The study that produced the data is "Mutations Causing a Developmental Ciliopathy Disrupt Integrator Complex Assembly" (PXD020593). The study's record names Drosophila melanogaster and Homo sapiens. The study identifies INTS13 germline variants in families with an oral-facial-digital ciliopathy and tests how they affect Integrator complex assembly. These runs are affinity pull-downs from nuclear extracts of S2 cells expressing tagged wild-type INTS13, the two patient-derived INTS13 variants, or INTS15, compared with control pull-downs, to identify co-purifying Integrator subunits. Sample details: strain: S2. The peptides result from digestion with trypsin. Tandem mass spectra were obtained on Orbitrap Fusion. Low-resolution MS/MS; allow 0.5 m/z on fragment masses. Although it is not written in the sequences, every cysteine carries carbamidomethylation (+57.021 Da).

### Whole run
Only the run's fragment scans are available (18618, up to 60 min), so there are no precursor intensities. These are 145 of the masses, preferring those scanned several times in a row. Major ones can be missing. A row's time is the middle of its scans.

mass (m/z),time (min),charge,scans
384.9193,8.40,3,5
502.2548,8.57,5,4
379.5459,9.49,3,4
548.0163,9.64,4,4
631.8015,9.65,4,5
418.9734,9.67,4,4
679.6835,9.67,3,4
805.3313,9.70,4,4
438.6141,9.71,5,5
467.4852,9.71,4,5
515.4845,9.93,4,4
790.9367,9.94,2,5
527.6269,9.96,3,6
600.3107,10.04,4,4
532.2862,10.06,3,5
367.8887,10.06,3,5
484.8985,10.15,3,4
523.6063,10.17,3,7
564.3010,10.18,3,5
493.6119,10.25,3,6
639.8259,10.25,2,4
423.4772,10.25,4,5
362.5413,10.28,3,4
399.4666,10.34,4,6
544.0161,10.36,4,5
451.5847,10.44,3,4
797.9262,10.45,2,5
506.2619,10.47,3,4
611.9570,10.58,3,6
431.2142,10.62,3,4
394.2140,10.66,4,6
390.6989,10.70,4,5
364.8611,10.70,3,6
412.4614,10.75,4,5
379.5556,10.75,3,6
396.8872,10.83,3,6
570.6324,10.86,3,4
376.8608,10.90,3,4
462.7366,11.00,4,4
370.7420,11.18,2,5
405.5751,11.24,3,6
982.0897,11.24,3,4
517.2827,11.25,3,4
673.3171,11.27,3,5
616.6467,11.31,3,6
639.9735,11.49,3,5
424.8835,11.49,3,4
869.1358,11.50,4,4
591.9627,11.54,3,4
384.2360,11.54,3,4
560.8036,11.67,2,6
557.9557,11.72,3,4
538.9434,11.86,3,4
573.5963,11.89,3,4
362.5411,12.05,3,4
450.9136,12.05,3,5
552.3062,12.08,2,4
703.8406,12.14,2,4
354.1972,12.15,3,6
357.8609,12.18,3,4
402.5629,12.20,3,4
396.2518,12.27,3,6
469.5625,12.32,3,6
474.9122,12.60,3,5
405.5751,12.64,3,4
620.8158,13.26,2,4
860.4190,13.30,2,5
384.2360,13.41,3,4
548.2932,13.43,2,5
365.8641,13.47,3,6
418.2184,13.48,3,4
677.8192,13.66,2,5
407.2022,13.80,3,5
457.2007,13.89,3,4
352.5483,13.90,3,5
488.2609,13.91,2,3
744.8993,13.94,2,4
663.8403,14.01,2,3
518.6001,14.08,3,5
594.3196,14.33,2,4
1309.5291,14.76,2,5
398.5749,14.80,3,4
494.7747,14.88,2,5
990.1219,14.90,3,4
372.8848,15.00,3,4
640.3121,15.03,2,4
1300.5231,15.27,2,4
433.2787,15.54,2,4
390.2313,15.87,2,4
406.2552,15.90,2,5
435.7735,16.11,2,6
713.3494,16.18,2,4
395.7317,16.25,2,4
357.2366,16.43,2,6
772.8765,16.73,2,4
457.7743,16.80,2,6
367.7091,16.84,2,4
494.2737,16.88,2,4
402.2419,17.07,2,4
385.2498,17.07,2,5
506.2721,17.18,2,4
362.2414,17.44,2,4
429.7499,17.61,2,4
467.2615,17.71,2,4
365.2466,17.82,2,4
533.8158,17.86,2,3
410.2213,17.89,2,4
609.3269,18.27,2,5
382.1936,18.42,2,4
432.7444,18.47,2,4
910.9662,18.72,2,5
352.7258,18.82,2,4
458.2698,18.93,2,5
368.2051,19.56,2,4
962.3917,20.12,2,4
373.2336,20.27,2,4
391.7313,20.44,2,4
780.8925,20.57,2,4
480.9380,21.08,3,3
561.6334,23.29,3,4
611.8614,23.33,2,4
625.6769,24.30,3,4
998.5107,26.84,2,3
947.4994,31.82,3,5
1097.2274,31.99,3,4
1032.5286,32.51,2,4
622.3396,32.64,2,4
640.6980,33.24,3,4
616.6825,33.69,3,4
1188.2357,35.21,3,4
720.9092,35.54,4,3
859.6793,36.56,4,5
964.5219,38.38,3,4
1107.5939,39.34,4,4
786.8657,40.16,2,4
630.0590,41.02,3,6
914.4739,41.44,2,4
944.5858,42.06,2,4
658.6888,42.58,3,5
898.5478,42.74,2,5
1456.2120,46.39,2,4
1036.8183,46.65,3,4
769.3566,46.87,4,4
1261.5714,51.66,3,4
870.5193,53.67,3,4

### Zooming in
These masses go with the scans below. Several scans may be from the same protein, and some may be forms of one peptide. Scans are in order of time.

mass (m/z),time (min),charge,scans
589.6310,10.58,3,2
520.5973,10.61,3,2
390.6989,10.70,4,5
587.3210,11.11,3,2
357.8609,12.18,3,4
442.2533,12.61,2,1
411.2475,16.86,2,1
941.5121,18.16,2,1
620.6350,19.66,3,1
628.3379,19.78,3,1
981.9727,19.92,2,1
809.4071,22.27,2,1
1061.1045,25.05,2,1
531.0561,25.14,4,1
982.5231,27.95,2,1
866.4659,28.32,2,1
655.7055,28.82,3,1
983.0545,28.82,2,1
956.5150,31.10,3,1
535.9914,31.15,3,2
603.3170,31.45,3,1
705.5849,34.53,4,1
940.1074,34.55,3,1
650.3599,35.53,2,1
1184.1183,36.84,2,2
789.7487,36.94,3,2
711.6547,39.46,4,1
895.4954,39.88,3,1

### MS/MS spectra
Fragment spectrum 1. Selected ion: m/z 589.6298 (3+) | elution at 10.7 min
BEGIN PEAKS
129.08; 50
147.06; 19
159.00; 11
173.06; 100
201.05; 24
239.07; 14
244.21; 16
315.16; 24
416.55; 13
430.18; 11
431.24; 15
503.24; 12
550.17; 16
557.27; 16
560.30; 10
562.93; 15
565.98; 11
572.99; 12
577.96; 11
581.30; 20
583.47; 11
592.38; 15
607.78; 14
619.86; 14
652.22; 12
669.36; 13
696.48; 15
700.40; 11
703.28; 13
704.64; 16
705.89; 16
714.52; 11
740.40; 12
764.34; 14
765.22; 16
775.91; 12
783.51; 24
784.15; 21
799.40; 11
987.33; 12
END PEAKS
Call: SLSAAVNHNNTTAGNPAK (confident)
From: FI19420p1 (Dmel\CG1737, Q9VZ00)
Assigned peaks: 173.06: a2; 129.08: y1-H2O; 201.05: b2; 315.16: y3; 784.15: y16++; 147.06: y1; 557.27: y6; 562.93: y11++; 619.86: y12++; 669.36: y13++; 740.40: y15++; 987.33: y10; 430.18: b5

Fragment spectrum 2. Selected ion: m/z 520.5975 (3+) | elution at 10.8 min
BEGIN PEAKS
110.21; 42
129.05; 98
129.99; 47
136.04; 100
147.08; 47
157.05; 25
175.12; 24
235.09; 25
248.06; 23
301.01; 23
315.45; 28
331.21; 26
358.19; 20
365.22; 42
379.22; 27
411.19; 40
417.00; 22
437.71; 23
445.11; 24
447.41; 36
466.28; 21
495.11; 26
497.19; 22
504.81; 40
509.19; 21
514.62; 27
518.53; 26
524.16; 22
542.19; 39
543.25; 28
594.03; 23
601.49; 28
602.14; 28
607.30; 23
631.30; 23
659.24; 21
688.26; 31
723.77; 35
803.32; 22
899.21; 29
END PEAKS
Call: YGHHYVAAHIYTK (confident)
From: Integrator complex subunit 7 (defl, Q9VT41)
Assigned peaks: 136.04: imm(Y); 129.05: y1-H2O; 147.08: y1; 110.21: imm(H); 411.19: y3; 447.41: y11+++; 899.21: b8; 602.14: y10++; 514.62: prec-H2O+++; 379.22: b6++; 331.21: y5++; 518.53: b9++; 495.11: b4; 248.06: y2; 524.16: y4; 803.32: y7; 358.19: b3

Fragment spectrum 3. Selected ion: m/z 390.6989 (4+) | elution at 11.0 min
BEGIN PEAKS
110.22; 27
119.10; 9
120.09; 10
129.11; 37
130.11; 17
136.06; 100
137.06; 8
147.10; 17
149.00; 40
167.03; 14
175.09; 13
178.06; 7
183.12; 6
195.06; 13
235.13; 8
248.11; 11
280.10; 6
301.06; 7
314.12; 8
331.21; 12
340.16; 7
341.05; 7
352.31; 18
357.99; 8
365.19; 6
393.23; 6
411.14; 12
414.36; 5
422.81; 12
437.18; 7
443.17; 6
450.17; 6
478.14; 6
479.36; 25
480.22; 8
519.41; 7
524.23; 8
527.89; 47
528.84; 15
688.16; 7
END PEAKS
The same neutral mass as scan 2, at another charge and at about the same time. Shared peaks include scan 2's b3, y1, y2, y3, y4 and y5++.
Call: YGHHYVAAHIYTK (confident)
From: Integrator complex subunit 7 (defl, Q9VT41)
Assigned peaks: 136.06: imm(Y); 129.11: y1-H2O; 147.10: y1; 331.21: y5++; 411.14: y3; 248.11: y2; 524.23: y4; 357.99: b3; 340.16: b3-H2O; 450.17: b8++

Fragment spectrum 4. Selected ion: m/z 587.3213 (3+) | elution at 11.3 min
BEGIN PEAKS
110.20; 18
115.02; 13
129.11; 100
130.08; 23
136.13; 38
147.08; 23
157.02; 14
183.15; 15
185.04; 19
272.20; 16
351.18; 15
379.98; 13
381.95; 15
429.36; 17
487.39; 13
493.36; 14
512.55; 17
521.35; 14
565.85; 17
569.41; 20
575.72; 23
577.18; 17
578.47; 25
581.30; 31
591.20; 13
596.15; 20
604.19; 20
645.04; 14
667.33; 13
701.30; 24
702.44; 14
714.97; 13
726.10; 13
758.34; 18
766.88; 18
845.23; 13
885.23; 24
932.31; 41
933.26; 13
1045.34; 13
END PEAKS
Call: HAVKPAALSPSPSSPSAR (fairly confident)
From: FI19420p1 (Dmel\CG1737, Q9VZ00)
Assigned peaks: 581.30: prec-H2O+++; 701.30: y7; 885.23: y9; 604.19: y6 or b6; 758.34: b16++; 429.36: b9-H2O++; 351.18: y7++; 521.35: b11-H2O++; 157.02: y1-H2O; 702.44: y7 isotope

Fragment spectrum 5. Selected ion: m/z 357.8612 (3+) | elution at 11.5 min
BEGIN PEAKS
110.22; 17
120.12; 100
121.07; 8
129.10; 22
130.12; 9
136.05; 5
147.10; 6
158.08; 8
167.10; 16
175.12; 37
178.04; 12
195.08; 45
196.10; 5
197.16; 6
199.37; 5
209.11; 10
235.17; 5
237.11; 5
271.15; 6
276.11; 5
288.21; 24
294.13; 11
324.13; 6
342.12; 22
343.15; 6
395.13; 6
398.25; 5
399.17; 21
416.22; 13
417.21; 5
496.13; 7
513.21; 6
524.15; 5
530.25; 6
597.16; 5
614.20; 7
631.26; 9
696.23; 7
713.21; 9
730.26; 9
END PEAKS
Call: FGHVTNQLR (confident)
From: Integrator complex subunit 7 (defl, Q9VT41)
Assigned peaks: 120.12: imm(F); 175.12: y1; 288.21: y2; 342.12: b3; 399.17: y3-NH3; 110.22: imm(H); 416.22: y3; 209.11: y3++; 730.26: y6; 631.26: y5; 158.08: y1-NH3; 530.25: y4; 513.21: y4-NH3; 271.15: y2-NH3; 324.13: b3-H2O; 398.25: y3-H2O; 417.21: y3 isotope

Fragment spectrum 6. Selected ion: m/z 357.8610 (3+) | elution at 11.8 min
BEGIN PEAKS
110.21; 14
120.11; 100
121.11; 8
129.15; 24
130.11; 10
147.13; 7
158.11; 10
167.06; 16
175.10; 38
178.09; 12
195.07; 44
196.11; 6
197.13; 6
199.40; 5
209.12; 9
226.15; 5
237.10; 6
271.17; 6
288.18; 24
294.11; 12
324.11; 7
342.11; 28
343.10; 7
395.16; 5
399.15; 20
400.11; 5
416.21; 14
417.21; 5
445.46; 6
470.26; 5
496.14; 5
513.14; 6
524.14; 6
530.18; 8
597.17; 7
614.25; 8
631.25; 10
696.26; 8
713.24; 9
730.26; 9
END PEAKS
The same precursor as scan 5 and at about the same time. Shared peaks include scan 5's b3, y1, y2, y3, y3++, y4, y5 and y6.
Call: FGHVTNQLR (confident)
From: Integrator complex subunit 7 (defl, Q9VT41)
Assigned peaks: 120.11: imm(F); 175.10: y1; 342.11: b3; 288.18: y2; 399.15: y3-NH3; 416.21: y3; 631.25: y5; 158.11: y1-NH3; 730.26: y6; 209.12: y3++; 614.25: y5-NH3; 530.18: y4; 324.11: b3-H2O; 271.17: y2-NH3; 417.21: y3 isotope; 400.11: y3-NH3 isotope

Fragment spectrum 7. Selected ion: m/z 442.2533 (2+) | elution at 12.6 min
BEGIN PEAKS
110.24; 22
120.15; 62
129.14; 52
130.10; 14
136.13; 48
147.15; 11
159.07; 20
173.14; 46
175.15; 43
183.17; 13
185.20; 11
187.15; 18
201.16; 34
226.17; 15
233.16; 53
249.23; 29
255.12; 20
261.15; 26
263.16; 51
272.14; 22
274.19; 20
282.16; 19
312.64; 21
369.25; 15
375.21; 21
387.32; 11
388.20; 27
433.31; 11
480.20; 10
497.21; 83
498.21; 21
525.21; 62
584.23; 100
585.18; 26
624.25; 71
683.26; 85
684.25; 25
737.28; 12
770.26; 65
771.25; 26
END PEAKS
Call: LSVSPQPR (confident)
From: Integrator complex subunit 7 (defl, Q9VT41)
Assigned peaks: 584.23: y5; 683.26: y6; 497.21: y4; 770.26: y7; 173.14: a2; 175.15: y1; 201.16: b2; 249.23: y4++; 585.18: y5 isotope; 771.25: y7 isotope; 684.25: y6 isotope; 272.14: y2 or a3; 498.21: y4 isotope; 255.12: y2-NH3; 282.16: b3-H2O; 369.25: b4-H2O; 183.17: b2-H2O; 387.32: b4; 433.31: prec-H2O++; 480.20: y4-NH3

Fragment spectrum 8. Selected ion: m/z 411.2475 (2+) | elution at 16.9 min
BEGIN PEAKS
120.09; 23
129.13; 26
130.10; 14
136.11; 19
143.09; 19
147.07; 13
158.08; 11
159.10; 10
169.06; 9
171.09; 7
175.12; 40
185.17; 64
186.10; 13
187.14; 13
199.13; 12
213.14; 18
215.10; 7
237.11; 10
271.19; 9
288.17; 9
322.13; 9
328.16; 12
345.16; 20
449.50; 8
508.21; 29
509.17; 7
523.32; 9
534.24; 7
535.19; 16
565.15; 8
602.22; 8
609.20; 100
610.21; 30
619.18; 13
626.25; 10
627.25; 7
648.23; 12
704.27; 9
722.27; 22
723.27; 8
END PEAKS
Call: VLTYGIR (confident)
From: Integrator complex subunit 7 (defl, Q9VT41)
Assigned peaks: 609.20: y5; 185.17: a2; 175.12: y1; 610.21: y5 isotope; 508.21: y4; 722.27: y6; 345.16: y3; 136.11: imm(Y); 213.14: b2; 328.16: y3-NH3; 158.08: y1-NH3; 704.27: y6-H2O; 288.17: y2; 271.19: y2-NH3; 723.27: y6 isotope; 534.24: b5; 509.17: y4 isotope

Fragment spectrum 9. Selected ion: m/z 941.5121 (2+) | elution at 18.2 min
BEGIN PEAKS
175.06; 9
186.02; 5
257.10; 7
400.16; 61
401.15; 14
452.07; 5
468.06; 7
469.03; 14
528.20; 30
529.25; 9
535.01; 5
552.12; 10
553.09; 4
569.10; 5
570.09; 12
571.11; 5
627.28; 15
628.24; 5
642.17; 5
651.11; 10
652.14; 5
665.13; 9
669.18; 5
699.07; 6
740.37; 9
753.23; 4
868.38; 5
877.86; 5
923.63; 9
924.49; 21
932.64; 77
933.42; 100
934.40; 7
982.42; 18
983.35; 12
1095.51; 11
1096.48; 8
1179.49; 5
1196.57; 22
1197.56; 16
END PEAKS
Call: QGANDTVTLNQIVKPQR (confident)
From: Integrator complex subunit 7 (defl, Q9VT41)
Assigned peaks: 933.42: prec-NH3++; 932.64: prec-H2O++; 400.16: y3; 528.20: y4; 1196.57: y10; 982.42: y8; 1197.56: y10 isotope; 627.28: y5; 401.15: y3 isotope; 469.03: b5-NH3; 983.35: y8 isotope; 570.09: b6-NH3; 1095.51: y9; 175.06: y1; 529.25: y4 isotope; 740.37: y6; 1096.48: y9 isotope; 257.10: b3; 468.06: b5-H2O; 699.07: y12++; 877.86: y16++; 868.38: y7; 569.10: b6-H2O; 628.24: y5 isotope; 669.18: b7-NH3; 1179.49: y10-NH3; 571.11: b6-NH3 isotope; 186.02: b2

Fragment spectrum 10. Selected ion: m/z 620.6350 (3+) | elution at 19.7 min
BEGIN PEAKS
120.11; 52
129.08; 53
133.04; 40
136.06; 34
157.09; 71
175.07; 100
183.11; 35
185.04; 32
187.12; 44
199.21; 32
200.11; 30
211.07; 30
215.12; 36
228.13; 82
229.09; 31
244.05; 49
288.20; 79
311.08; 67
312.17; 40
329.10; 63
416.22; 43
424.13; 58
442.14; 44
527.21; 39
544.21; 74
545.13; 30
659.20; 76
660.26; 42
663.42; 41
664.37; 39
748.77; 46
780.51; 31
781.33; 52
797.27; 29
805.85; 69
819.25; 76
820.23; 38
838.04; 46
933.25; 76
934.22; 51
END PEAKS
Call: LNTIIDQENCDQQLR (confident)
From: Integrator complex subunit 7 (defl, Q9VT41)
Assigned peaks: 175.07: y1; 228.13: b2; 288.20: y2; 819.25: y6; 933.25: y7; 659.20: y5; 544.21: y4; 311.08: b3-H2O; 329.10: b3; 424.13: b4-H2O; 934.22: y7 isotope; 442.14: b4; 416.22: y3; 660.26: y5 isotope; 820.23: y6 isotope; 545.13: y4 isotope; 211.07: b2-NH3

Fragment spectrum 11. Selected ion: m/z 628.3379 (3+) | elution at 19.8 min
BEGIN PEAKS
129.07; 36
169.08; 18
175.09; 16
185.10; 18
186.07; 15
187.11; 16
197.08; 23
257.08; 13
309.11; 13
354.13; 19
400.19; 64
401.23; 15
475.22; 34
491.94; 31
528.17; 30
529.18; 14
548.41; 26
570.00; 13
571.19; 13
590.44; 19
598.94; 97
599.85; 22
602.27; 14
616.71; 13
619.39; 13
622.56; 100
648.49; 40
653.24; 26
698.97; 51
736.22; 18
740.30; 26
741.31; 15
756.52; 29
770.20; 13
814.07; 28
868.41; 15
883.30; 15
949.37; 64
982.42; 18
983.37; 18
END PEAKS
Compared with scan 9, the neutral mass is about 0.98 Da heavier. The peaks in common include that scan's b3, y1, y3, y4, y6, y7, y8 and y12++.
Call: QGAN[+0.9840]DTVTLNQIVKPQR (fairly confident)
From: Integrator complex subunit 7 (defl, Q9VT41)
Assigned peaks: 622.56: prec-H2O+++; 598.94: y10++; 400.19: y3; 698.97: y12++; 648.49: y11++; 129.07: b3++; 491.94: y8++; 528.17: y4; 756.52: y13++; 814.07: y14++; 740.30: y6; 548.41: y9++; 982.42: y8; 175.09: y1; 868.41: y7; 883.30: b9-H2O; 741.31: y6 isotope; 401.23: y3 isotope; 529.18: y4 isotope; 257.08: b3; 570.00: b6-H2O; 770.20: b8-H2O

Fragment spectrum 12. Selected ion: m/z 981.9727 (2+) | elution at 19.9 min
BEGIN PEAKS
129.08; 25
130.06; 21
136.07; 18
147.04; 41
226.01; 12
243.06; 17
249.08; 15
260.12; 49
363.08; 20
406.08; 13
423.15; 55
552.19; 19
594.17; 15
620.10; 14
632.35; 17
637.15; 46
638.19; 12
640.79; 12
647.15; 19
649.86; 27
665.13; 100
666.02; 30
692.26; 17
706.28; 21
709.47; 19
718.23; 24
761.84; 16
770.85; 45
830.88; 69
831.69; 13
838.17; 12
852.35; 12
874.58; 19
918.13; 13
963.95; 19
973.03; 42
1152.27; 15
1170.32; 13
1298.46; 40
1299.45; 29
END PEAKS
Call: AGSSPQHPCTFQLEYLK (confident)
From: Integrator complex subunit 7 (defl, Q9VT41)
Assigned peaks: 665.13: b7; 830.88: y13++; 423.15: y3; 260.12: y2; 637.15: a7; 770.85: b14++; 973.03: prec-H2O++; 147.04: y1; 1298.46: y10 or b12; 666.02: b7 isotope; 649.86: y10++ or b12++; 129.08: b2 or y1-H2O; 718.23: y11++; 706.28: b13++; 709.47: y11-H2O++; 552.19: y4; 874.58: y14++; 647.15: b7-H2O; 136.07: imm(Y); 243.06: y2-NH3; 918.13: y15++; 406.08: y3-NH3; 1170.32: b11; 852.35: b15++; 640.79: y10-H2O++ or b12-H2O++

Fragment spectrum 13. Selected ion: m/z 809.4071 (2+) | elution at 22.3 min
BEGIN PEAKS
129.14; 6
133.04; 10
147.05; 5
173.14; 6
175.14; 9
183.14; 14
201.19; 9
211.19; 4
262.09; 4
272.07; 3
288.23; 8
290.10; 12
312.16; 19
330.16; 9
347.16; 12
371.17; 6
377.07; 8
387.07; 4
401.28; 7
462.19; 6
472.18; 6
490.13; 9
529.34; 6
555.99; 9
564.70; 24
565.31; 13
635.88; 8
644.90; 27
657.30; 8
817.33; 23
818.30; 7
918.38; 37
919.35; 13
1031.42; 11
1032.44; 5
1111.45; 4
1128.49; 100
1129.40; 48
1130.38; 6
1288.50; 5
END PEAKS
Call: LSECPLTCQQLLR (confident)
From: Integrator complex subunit 7 (defl, Q9VT41)
Assigned peaks: 1128.49: y9; 1129.40: y9 isotope; 918.38: y7; 644.90: y10++; 564.70: y9++; 817.33: y6; 312.16: b3-H2O; 183.14: b2-H2O; 919.35: y7 isotope; 1031.42: y8; 175.14: y1; 201.19: b2; 490.13: b4; 330.16: b3; 555.99: y9-H2O++; 288.23: y2; 635.88: y10-H2O++; 657.30: y5; 818.30: y6 isotope; 401.28: y3; 472.18: b4-H2O; 173.14: a2; 529.34: y4; 462.19: a4; 1288.50: y10; 1032.44: y8 isotope; 1111.45: y9-NH3

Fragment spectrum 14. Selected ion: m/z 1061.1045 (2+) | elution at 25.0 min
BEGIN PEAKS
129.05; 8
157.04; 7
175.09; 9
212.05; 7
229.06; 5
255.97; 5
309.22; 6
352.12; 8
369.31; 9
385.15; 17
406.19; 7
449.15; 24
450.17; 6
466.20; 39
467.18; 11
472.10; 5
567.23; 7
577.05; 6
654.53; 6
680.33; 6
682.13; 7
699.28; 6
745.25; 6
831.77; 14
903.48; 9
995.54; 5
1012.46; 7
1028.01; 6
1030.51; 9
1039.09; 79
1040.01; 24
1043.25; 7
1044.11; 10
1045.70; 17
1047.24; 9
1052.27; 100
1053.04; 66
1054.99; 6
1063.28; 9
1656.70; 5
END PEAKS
Call: RVESVQLSLTSQLITPPPR (confident)
From: Integrator complex subunit 7 (defl, Q9VT41)
Assigned peaks: 1052.27: prec-H2O++; 466.20: y4; 449.15: y4-NH3; 385.15: b3; 467.18: y4 isotope; 903.48: y8-H2O; 175.09: y1; 369.31: y3; 129.05: a1; 352.12: y3-NH3; 157.04: y1-H2O; 1012.46: b9; 567.23: y5; 699.28: b6; 450.17: y4-NH3 isotope; 680.33: y6; 255.97: b2; 995.54: b9-NH3; 472.10: b4

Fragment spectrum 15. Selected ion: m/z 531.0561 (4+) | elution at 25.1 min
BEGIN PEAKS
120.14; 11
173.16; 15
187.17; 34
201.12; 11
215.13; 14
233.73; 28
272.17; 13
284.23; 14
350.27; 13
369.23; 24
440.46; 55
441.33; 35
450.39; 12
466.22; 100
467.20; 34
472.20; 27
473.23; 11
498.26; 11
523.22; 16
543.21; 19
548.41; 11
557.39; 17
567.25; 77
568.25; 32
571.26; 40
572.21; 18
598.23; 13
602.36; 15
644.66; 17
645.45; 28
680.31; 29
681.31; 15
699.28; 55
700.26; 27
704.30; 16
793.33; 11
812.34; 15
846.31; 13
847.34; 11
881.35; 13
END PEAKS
The same neutral mass as scan 14, at another charge and at about the same time. The peaks in common include scan 14's b4, b6, y3, y4, y5 and y6.
Call: RVESVQLSLTSQLITPPPR (confident)
From: Integrator complex subunit 7 (defl, Q9VT41)
Assigned peaks: 466.22: y4; 567.25: y5; 699.28: b6; 571.26: b5; 467.20: y4 isotope; 568.25: y5 isotope; 680.31: y6; 233.73: y4++; 472.20: b4; 700.26: b6 isotope; 369.23: y3; 572.21: b5 isotope; 557.39: b10++; 812.34: b7; 284.23: y5++; 272.17: y2; 881.35: b8-H2O; 350.27: b6++; 450.39: b8++; 793.33: y7; 473.23: b4 isotope; 498.26: b9-NH3++ or b9-H2O++; 548.41: b10-H2O++

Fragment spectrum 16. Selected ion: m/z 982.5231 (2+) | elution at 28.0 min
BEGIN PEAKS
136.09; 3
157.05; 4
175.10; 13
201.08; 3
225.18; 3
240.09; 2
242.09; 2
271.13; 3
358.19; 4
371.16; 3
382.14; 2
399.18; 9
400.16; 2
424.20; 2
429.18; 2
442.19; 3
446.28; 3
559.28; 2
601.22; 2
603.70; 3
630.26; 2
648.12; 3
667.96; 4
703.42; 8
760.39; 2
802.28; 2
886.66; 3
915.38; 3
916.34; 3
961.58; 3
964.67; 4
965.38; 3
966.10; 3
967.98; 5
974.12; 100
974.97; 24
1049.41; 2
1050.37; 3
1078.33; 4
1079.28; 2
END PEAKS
Call: RLEMASNLYQQALASLR (confident)
From: Integrator complex subunit 7 (defl, Q9VT41)
Assigned peaks: 175.10: y1; 399.18: b3; 703.42: b12++; 157.05: y1-H2O; 358.19: y3-NH3; 915.38: b8; 446.28: y4; 271.13: y2-NH3; 371.16: a3; 136.09: imm(Y); 916.34: b8 isotope; 429.18: y4-NH3; 400.16: b3 isotope; 242.09: a2; 802.28: b7; 601.22: b5; 559.28: y5; 382.14: b3-NH3; 630.26: y6

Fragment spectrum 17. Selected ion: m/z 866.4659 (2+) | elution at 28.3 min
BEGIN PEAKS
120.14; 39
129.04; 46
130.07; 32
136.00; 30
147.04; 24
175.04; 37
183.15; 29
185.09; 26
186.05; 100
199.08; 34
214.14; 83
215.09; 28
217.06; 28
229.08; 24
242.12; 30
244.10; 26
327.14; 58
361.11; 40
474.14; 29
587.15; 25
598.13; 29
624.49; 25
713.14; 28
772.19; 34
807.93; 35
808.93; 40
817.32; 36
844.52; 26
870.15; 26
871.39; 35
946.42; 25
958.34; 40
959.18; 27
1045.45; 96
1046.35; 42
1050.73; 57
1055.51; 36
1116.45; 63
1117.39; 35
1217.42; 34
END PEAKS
Call: NVLSTTASSVNALIADR (confident)
From: FI19420p1 (Dmel\CG1737, Q9VZ00)
Assigned peaks: 186.05: a2; 1045.45: y10; 214.14: b2; 1116.45: y11; 327.14: b3; 1046.35: y10 isotope; 361.11: y3; 958.34: y9; 175.04: y1; 871.39: y8; 1117.39: y11 isotope; 1217.42: y12; 772.19: y7; 474.14: y4; 598.13: b6-H2O; 959.18: y9 isotope; 587.15: y5

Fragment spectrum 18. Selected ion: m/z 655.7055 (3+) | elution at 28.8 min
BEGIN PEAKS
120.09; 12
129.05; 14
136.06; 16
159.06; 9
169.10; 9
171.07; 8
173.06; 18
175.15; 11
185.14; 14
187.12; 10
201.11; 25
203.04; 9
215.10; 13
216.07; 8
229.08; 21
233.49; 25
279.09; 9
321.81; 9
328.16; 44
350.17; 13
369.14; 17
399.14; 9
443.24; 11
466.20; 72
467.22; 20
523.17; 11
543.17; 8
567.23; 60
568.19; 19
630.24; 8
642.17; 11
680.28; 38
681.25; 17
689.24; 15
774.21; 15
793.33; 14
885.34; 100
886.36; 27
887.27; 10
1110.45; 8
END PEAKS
Against scan 14, this peptide measures about 156.10 Da lighter. Shared peaks include that scan's y1, y3, y4, y5 and y6. Moved by the same mass: scan 14's b3 to 229.08 (b2 here), b6 to 543.17 (b5 here).
Call: VESVQLSLTSQLITPPPR (fairly confident)
From: Integrator complex subunit 7 (defl, Q9VT41)
Assigned peaks: 466.20: y4; 567.23: y5; 680.28: y6; 233.49: y4++; 201.11: a2; 229.08: b2; 467.22: y4 isotope; 568.19: y5 isotope; 681.25: y6 isotope; 369.14: y3; 793.33: y7; 185.14: y3++; 523.17: b10++; 175.15: y1; 543.17: b5

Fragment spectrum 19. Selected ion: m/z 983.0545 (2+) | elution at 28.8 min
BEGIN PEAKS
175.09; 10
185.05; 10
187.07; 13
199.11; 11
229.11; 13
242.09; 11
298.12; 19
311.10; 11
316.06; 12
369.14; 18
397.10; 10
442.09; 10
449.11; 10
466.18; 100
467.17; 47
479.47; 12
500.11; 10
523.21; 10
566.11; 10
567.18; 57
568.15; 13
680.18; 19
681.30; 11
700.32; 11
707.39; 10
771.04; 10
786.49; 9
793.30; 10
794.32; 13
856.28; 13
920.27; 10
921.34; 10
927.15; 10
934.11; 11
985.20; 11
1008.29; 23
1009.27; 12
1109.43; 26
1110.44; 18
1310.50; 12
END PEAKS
The same neutral mass as scan 18, at another charge and at about the same time. Recurring here: that scan's b2, y1, y3, y4, y5, y6 and y7.
Call: VESVQLSLTSQLITPPPR (confident)
From: Integrator complex subunit 7 (defl, Q9VT41)
Assigned peaks: 466.18: y4; 567.18: y5; 1109.43: y10; 1008.29: y9; 680.18: y6; 298.12: b3-H2O; 369.14: y3; 1110.44: y10 isotope; 568.15: y5 isotope; 229.11: b2; 856.28: b8; 1009.27: y9 isotope; 316.06: b3; 681.30: y6 isotope; 449.11: y4-NH3; 175.09: y1; 397.10: b4-H2O; 793.30: y7

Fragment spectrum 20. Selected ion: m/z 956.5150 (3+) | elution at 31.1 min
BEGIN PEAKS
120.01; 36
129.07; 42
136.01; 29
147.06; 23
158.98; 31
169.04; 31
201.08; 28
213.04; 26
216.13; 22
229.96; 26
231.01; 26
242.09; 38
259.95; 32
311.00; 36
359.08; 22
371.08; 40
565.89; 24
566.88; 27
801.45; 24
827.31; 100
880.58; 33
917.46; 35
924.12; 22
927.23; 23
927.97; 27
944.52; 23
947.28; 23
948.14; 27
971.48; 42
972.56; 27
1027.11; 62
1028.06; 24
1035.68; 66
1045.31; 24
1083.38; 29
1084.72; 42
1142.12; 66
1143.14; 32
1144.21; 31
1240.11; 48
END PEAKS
Call: SATEPVNVQSGSNLVIKVEGVLQHFSK (fairly confident)
From: Integrator complex subunit 7 (defl, Q9VT41)
Assigned peaks: 827.31: y23+++; 1142.12: y21++; 1035.68: y19++; 1240.11: y23++; 1084.72: y20++; 129.07: y1-H2O; 971.48: y18++; 371.08: b4-H2O; 120.01: imm(F); 259.95: b3; 158.98: b2; 927.97: y17++; 147.06: y1; 216.13: y2-H2O

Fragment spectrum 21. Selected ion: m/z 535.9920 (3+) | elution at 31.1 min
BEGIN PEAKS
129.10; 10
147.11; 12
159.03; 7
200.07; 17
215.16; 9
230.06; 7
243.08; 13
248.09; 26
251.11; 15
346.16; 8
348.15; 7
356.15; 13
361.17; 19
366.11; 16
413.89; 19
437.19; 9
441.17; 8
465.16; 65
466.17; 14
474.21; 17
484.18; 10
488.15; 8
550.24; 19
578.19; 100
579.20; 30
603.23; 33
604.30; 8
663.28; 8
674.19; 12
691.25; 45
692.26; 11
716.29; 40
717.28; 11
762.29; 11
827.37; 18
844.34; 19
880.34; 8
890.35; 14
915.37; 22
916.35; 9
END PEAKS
Call: HLDVIIAQIEIITK (confident)
From: Integrator complex subunit 7 (defl, Q9VT41)
Assigned peaks: 578.19: b5; 465.16: b4; 691.25: b6; 716.29: y6; 603.23: y5; 579.20: b5 isotope; 248.09: y2; 915.37: y8; 361.17: y3; 844.34: y7; 550.24: a5; 827.37: y7-NH3; 474.21: y4; 366.11: b3; 251.11: b2; 466.17: b4 isotope; 890.35: b8; 147.11: y1; 717.28: y6 isotope; 762.29: b7; 692.26: b6 isotope; 916.35: y8 isotope; 346.16: b6++; 663.28: a6; 604.30: y5 isotope; 348.15: b3-H2O; 230.06: y2-H2O

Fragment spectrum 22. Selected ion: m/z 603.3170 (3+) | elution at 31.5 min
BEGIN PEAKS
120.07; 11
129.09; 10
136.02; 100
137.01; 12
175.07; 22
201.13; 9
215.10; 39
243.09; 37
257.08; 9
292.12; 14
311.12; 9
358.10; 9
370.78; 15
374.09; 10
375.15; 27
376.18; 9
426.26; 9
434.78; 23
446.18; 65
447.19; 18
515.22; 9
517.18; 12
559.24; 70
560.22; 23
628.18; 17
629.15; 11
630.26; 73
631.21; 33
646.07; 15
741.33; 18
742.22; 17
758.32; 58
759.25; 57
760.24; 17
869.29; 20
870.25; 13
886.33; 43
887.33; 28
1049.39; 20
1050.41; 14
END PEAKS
Against scan 16, this peptide measures about 156.10 Da lighter. Recurring here: that scan's y1, y4, y5 and y6. Shifted by that mass: scan 16's b3 to 243.09 (b2 here), b7 to 646.07 (b6 here).
Call: LEMASNLYQQALASLR (confident)
From: Integrator complex subunit 7 (defl, Q9VT41)
Assigned peaks: 136.02: imm(Y); 630.26: y6; 559.24: y5; 446.18: y4; 758.32: y7; 886.33: y8; 215.10: a2; 243.09: b2; 631.21: y6 isotope; 887.33: y8 isotope; 375.15: y3; 434.78: y8-H2O++; 560.22: y5 isotope; 175.07: y1; 1049.39: y9; 447.19: y4 isotope; 741.33: y7-NH3 or b7-H2O; 628.18: b6-H2O; 646.07: b6; 374.09: b3; 358.10: y3-NH3; 376.18: y3 isotope

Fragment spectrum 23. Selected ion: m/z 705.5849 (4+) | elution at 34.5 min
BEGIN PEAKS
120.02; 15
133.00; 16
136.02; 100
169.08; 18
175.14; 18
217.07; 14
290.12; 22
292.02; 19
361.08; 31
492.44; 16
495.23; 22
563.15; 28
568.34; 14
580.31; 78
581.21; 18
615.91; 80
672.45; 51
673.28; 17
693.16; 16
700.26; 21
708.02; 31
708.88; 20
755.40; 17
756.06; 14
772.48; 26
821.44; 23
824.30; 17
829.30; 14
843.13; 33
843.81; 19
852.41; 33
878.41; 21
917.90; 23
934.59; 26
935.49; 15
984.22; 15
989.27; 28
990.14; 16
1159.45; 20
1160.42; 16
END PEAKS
Call: GAYPPANAELMCEALAGLCEHFQLR selected as M+1 (confident)
From: Integrator complex subunit 7 (defl, Q9VT41)
Assigned peaks: 136.02: imm(Y); 615.91: y10++; 580.31: y9++; 672.45: y11++; 843.13: y22+++; 852.41: y14++; 708.02: y12++; 361.08: a4; 563.15: y4; 989.27: y7; 772.48: y13++; 821.44: b16-H2O++; 917.90: y15++; 495.23: y7++; 700.26: y5; 1159.45: y9; 292.02: b3; 175.14: y1; 1160.42: y9 isotope; 693.16: y17+++; 990.14: y7 isotope; 984.22: b10; 120.02: imm(F); 829.30: y6

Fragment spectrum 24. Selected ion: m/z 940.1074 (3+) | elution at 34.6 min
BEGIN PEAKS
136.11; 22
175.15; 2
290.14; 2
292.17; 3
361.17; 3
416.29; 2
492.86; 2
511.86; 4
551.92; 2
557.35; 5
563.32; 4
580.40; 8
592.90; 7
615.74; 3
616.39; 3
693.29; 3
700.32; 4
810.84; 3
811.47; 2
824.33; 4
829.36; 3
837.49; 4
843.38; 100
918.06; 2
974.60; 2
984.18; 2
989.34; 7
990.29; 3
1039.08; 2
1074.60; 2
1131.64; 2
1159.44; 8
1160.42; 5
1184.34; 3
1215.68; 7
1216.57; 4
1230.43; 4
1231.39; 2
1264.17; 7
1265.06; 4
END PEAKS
Call: GAYPPANAELMCEALAGLCEHFQLR (confident)
From: Integrator complex subunit 7 (defl, Q9VT41)
Assigned peaks: 136.11: imm(Y); 1159.44: y9; 580.40: y9++; 1215.68: y21++; 989.34: y7; 1264.17: y22++; 557.35: b6; 1160.42: y9 isotope; 563.32: y4; 1230.43: y10; 700.32: y5; 292.17: b3; 615.74: y10++; 990.29: y7 isotope; 361.17: a4; 810.84: y21+++; 829.36: y6; 416.29: y3; 1231.39: y10 isotope; 175.15: y1; 1131.64: y19++; 551.92: y8++; 918.06: y15++; 811.47: y6-H2O; 1074.60: y18++; 974.60: y16++

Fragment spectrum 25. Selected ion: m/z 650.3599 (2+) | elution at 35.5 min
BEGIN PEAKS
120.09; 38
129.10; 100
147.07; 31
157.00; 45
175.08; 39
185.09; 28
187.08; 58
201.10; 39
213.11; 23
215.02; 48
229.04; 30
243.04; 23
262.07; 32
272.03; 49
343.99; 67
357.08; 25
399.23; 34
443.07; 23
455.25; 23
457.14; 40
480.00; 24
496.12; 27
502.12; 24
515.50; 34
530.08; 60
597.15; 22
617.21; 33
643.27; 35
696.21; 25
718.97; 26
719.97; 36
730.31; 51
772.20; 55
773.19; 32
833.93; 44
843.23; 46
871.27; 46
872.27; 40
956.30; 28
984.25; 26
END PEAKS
Call: DVEILLDIVDR (confident)
From: FI19420p1 (Dmel\CG1737, Q9VZ00)
Assigned peaks: 343.99: b3; 187.08: a2; 730.31: y6; 215.02: b2; 843.23: y7; 157.00: y1-H2O; 457.14: b4; 175.08: y1; 617.21: y5; 956.30: y8; 502.12: y4

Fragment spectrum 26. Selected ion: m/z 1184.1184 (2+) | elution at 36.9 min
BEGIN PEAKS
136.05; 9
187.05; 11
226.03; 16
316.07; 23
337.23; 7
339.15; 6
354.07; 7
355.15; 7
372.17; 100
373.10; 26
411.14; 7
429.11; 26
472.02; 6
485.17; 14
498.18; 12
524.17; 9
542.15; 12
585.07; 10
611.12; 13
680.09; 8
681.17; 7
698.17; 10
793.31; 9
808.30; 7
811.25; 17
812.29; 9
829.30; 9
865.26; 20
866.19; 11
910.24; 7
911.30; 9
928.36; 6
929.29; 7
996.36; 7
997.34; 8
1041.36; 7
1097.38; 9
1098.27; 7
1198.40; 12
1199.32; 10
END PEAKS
Call: SVEILSSLVLQTTMGCYLPQK (confident)
From: Integrator complex subunit 7 (defl, Q9VT41)
Assigned peaks: 372.17: y3; 373.10: y3 isotope; 429.11: b4; 316.07: b3; 865.26: y7; 811.25: b8-H2O; 485.17: y4; 611.12: b6-H2O; 1198.40: y10; 542.15: b5; 187.05: b2; 866.19: y7 isotope; 1199.32: y10 isotope; 698.17: b7-H2O; 1097.38: y9; 812.29: b8-H2O isotope; 524.17: b5-H2O; 829.30: b8; 136.05: imm(Y); 1041.36: b10; 1098.27: y9 isotope; 996.36: y8; 808.30: y6; 411.14: b4-H2O; 354.07: y3-H2O; 928.36: b9

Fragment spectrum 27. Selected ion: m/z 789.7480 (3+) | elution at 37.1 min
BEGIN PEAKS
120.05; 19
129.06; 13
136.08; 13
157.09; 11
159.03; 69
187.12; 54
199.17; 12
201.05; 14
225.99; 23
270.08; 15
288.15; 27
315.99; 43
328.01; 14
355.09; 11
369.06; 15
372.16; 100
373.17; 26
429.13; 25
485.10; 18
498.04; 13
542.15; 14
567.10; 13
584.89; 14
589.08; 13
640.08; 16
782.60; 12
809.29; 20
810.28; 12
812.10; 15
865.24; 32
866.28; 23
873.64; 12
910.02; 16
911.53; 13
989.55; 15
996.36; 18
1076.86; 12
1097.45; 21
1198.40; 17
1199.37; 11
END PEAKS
Same neutral mass as scan 26, in a different charge state and at about the same time. Shared peaks include that scan's b4, b5, y3, y4, y7, y8, y9 and y10.
Call: SVEILSSLVLQTTMGCYLPQK (confident)
From: Integrator complex subunit 7 (defl, Q9VT41)
Assigned peaks: 372.16: y3; 159.03: a2; 187.12: b2; 315.99: b3; 865.24: y7; 373.17: y3 isotope; 429.13: b4; 1097.45: y9; 996.36: y8; 485.10: y4; 1198.40: y10; 989.55: b18-H2O++; 542.15: b5; 136.08: imm(Y); 355.09: y3-NH3; 1199.37: y10 isotope

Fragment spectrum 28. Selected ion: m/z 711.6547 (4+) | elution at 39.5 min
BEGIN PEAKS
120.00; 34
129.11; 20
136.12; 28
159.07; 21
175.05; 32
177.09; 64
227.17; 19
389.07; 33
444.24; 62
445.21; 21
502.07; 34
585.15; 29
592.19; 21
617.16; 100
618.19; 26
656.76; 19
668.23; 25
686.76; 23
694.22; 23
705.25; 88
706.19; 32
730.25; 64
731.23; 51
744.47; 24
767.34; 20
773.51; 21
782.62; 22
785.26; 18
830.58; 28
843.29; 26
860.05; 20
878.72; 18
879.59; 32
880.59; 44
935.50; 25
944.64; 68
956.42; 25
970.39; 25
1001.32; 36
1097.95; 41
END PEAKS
Relative to scan 25, this peptide measures about 1543.88 Da heavier. The peaks in common include scan 25's y1, y4, y5, y6, y7 and y8.
Call: HVNLLGAPETVATIKDVEILLDIVDR (fairly confident)
From: FI19420p1 (Dmel\CG1737, Q9VZ00)
Assigned peaks: 617.16: y5; 705.25: b7; 944.64: b18++; 730.25: y6; 1001.32: b19++; 502.07: y4; 389.07: y3; 879.59: b17++; 706.19: b7 isotope; 175.05: y1; 830.58: b16++; 843.29: y7; 618.19: y5 isotope; 935.50: b18-H2O++; 956.42: y8; 785.26: b8-NH3

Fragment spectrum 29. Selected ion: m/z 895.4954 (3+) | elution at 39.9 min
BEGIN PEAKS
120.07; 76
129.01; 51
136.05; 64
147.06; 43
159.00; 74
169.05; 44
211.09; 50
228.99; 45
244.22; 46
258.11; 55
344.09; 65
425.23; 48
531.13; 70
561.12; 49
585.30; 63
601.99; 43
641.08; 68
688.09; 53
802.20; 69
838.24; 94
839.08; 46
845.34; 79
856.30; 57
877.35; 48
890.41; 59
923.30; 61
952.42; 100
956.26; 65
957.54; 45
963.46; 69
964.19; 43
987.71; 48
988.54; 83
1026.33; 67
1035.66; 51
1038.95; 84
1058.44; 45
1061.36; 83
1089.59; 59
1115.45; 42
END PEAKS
Call: LDDYTTATQAMAVLSVLVAFGLKKK selected as M+1 (leaning)
From: Integrator complex subunit 7 (defl, Q9VT41), if the peptide is right
Assigned peaks: 952.42: y18++; 838.24: y16++; 1038.95: y20++; 988.54: y19++; 120.07: imm(F); 344.09: b3; 136.05: imm(Y); 890.41: y8; 1089.59: y21++; 129.01: y1-H2O; 228.99: b2; 601.99: y17+++; 147.06: y1

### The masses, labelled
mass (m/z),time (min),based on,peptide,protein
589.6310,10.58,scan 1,SLSAAVNHNNTTAGNPAK,FI19420p1 (Q9VZ00)
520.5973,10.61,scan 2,YGHHYVAAHIYTK,defl
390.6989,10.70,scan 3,YGHHYVAAHIYTK,defl
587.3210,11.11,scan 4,HAVKPAALSPSPSSPSAR,FI19420p1 (Q9VZ00)
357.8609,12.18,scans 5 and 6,FGHVTNQLR,defl
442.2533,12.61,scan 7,LSVSPQPR,defl
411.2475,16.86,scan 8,VLTYGIR,defl
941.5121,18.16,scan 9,QGANDTVTLNQIVKPQR,defl
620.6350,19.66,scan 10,LNTIIDQENCDQQLR,defl
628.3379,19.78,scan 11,QGAN[+0.9840]DTVTLNQIVKPQR,defl
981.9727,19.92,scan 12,AGSSPQHPCTFQLEYLK,defl
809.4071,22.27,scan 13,LSECPLTCQQLLR,defl
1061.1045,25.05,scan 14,RVESVQLSLTSQLITPPPR,defl
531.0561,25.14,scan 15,RVESVQLSLTSQLITPPPR,defl
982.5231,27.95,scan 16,RLEMASNLYQQALASLR,defl
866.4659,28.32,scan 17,NVLSTTASSVNALIADR,FI19420p1 (Q9VZ00)
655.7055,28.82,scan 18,VESVQLSLTSQLITPPPR,defl
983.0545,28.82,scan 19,VESVQLSLTSQLITPPPR,defl
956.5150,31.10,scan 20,SATEPVNVQSGSNLVIKVEGVLQHFSK,defl
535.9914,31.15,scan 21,HLDVIIAQIEIITK,defl
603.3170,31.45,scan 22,LEMASNLYQQALASLR,defl
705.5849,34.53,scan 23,GAYPPANAELMCEALAGLCEHFQLR selected as M+1,defl
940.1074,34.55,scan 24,GAYPPANAELMCEALAGLCEHFQLR,defl
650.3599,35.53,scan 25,DVEILLDIVDR,FI19420p1 (Q9VZ00)
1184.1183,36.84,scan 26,SVEILSSLVLQTTMGCYLPQK,defl
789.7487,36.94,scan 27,SVEILSSLVLQTTMGCYLPQK,defl
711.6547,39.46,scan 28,HVNLLGAPETVATIKDVEILLDIVDR,FI19420p1 (Q9VZ00)
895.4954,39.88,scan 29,LDDYTTATQAMAVLSVLVAFGLKKK selected as M+1 (uncertain),"defl, if the peptide is right"

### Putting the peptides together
- Scans 1, 4, 17, 25 and 28: 5 peptides of FI19420p1 (Dmel\CG1737, Q9VZ00). These scans cover residues 75-92, 538-555, 682-698 and 904-929 of its 943 residues.
- Scans 2, 3, 5, 6, 7, 8, 9, 10, 11, 12, 13, 14, 15, 16, 18, 19, 20, 21, 22, 23, 24, 26 and 27: 16 peptides of Integrator complex subunit 7 (defl, Q9VT41). These scans cover residues 320-332, 410-416, 440-464, 505-540, 567-579, 634-667, 709-717, 816-829, 849-883, 890-908 and 916-932 of its 1001 residues. Scan 29 may belong here too.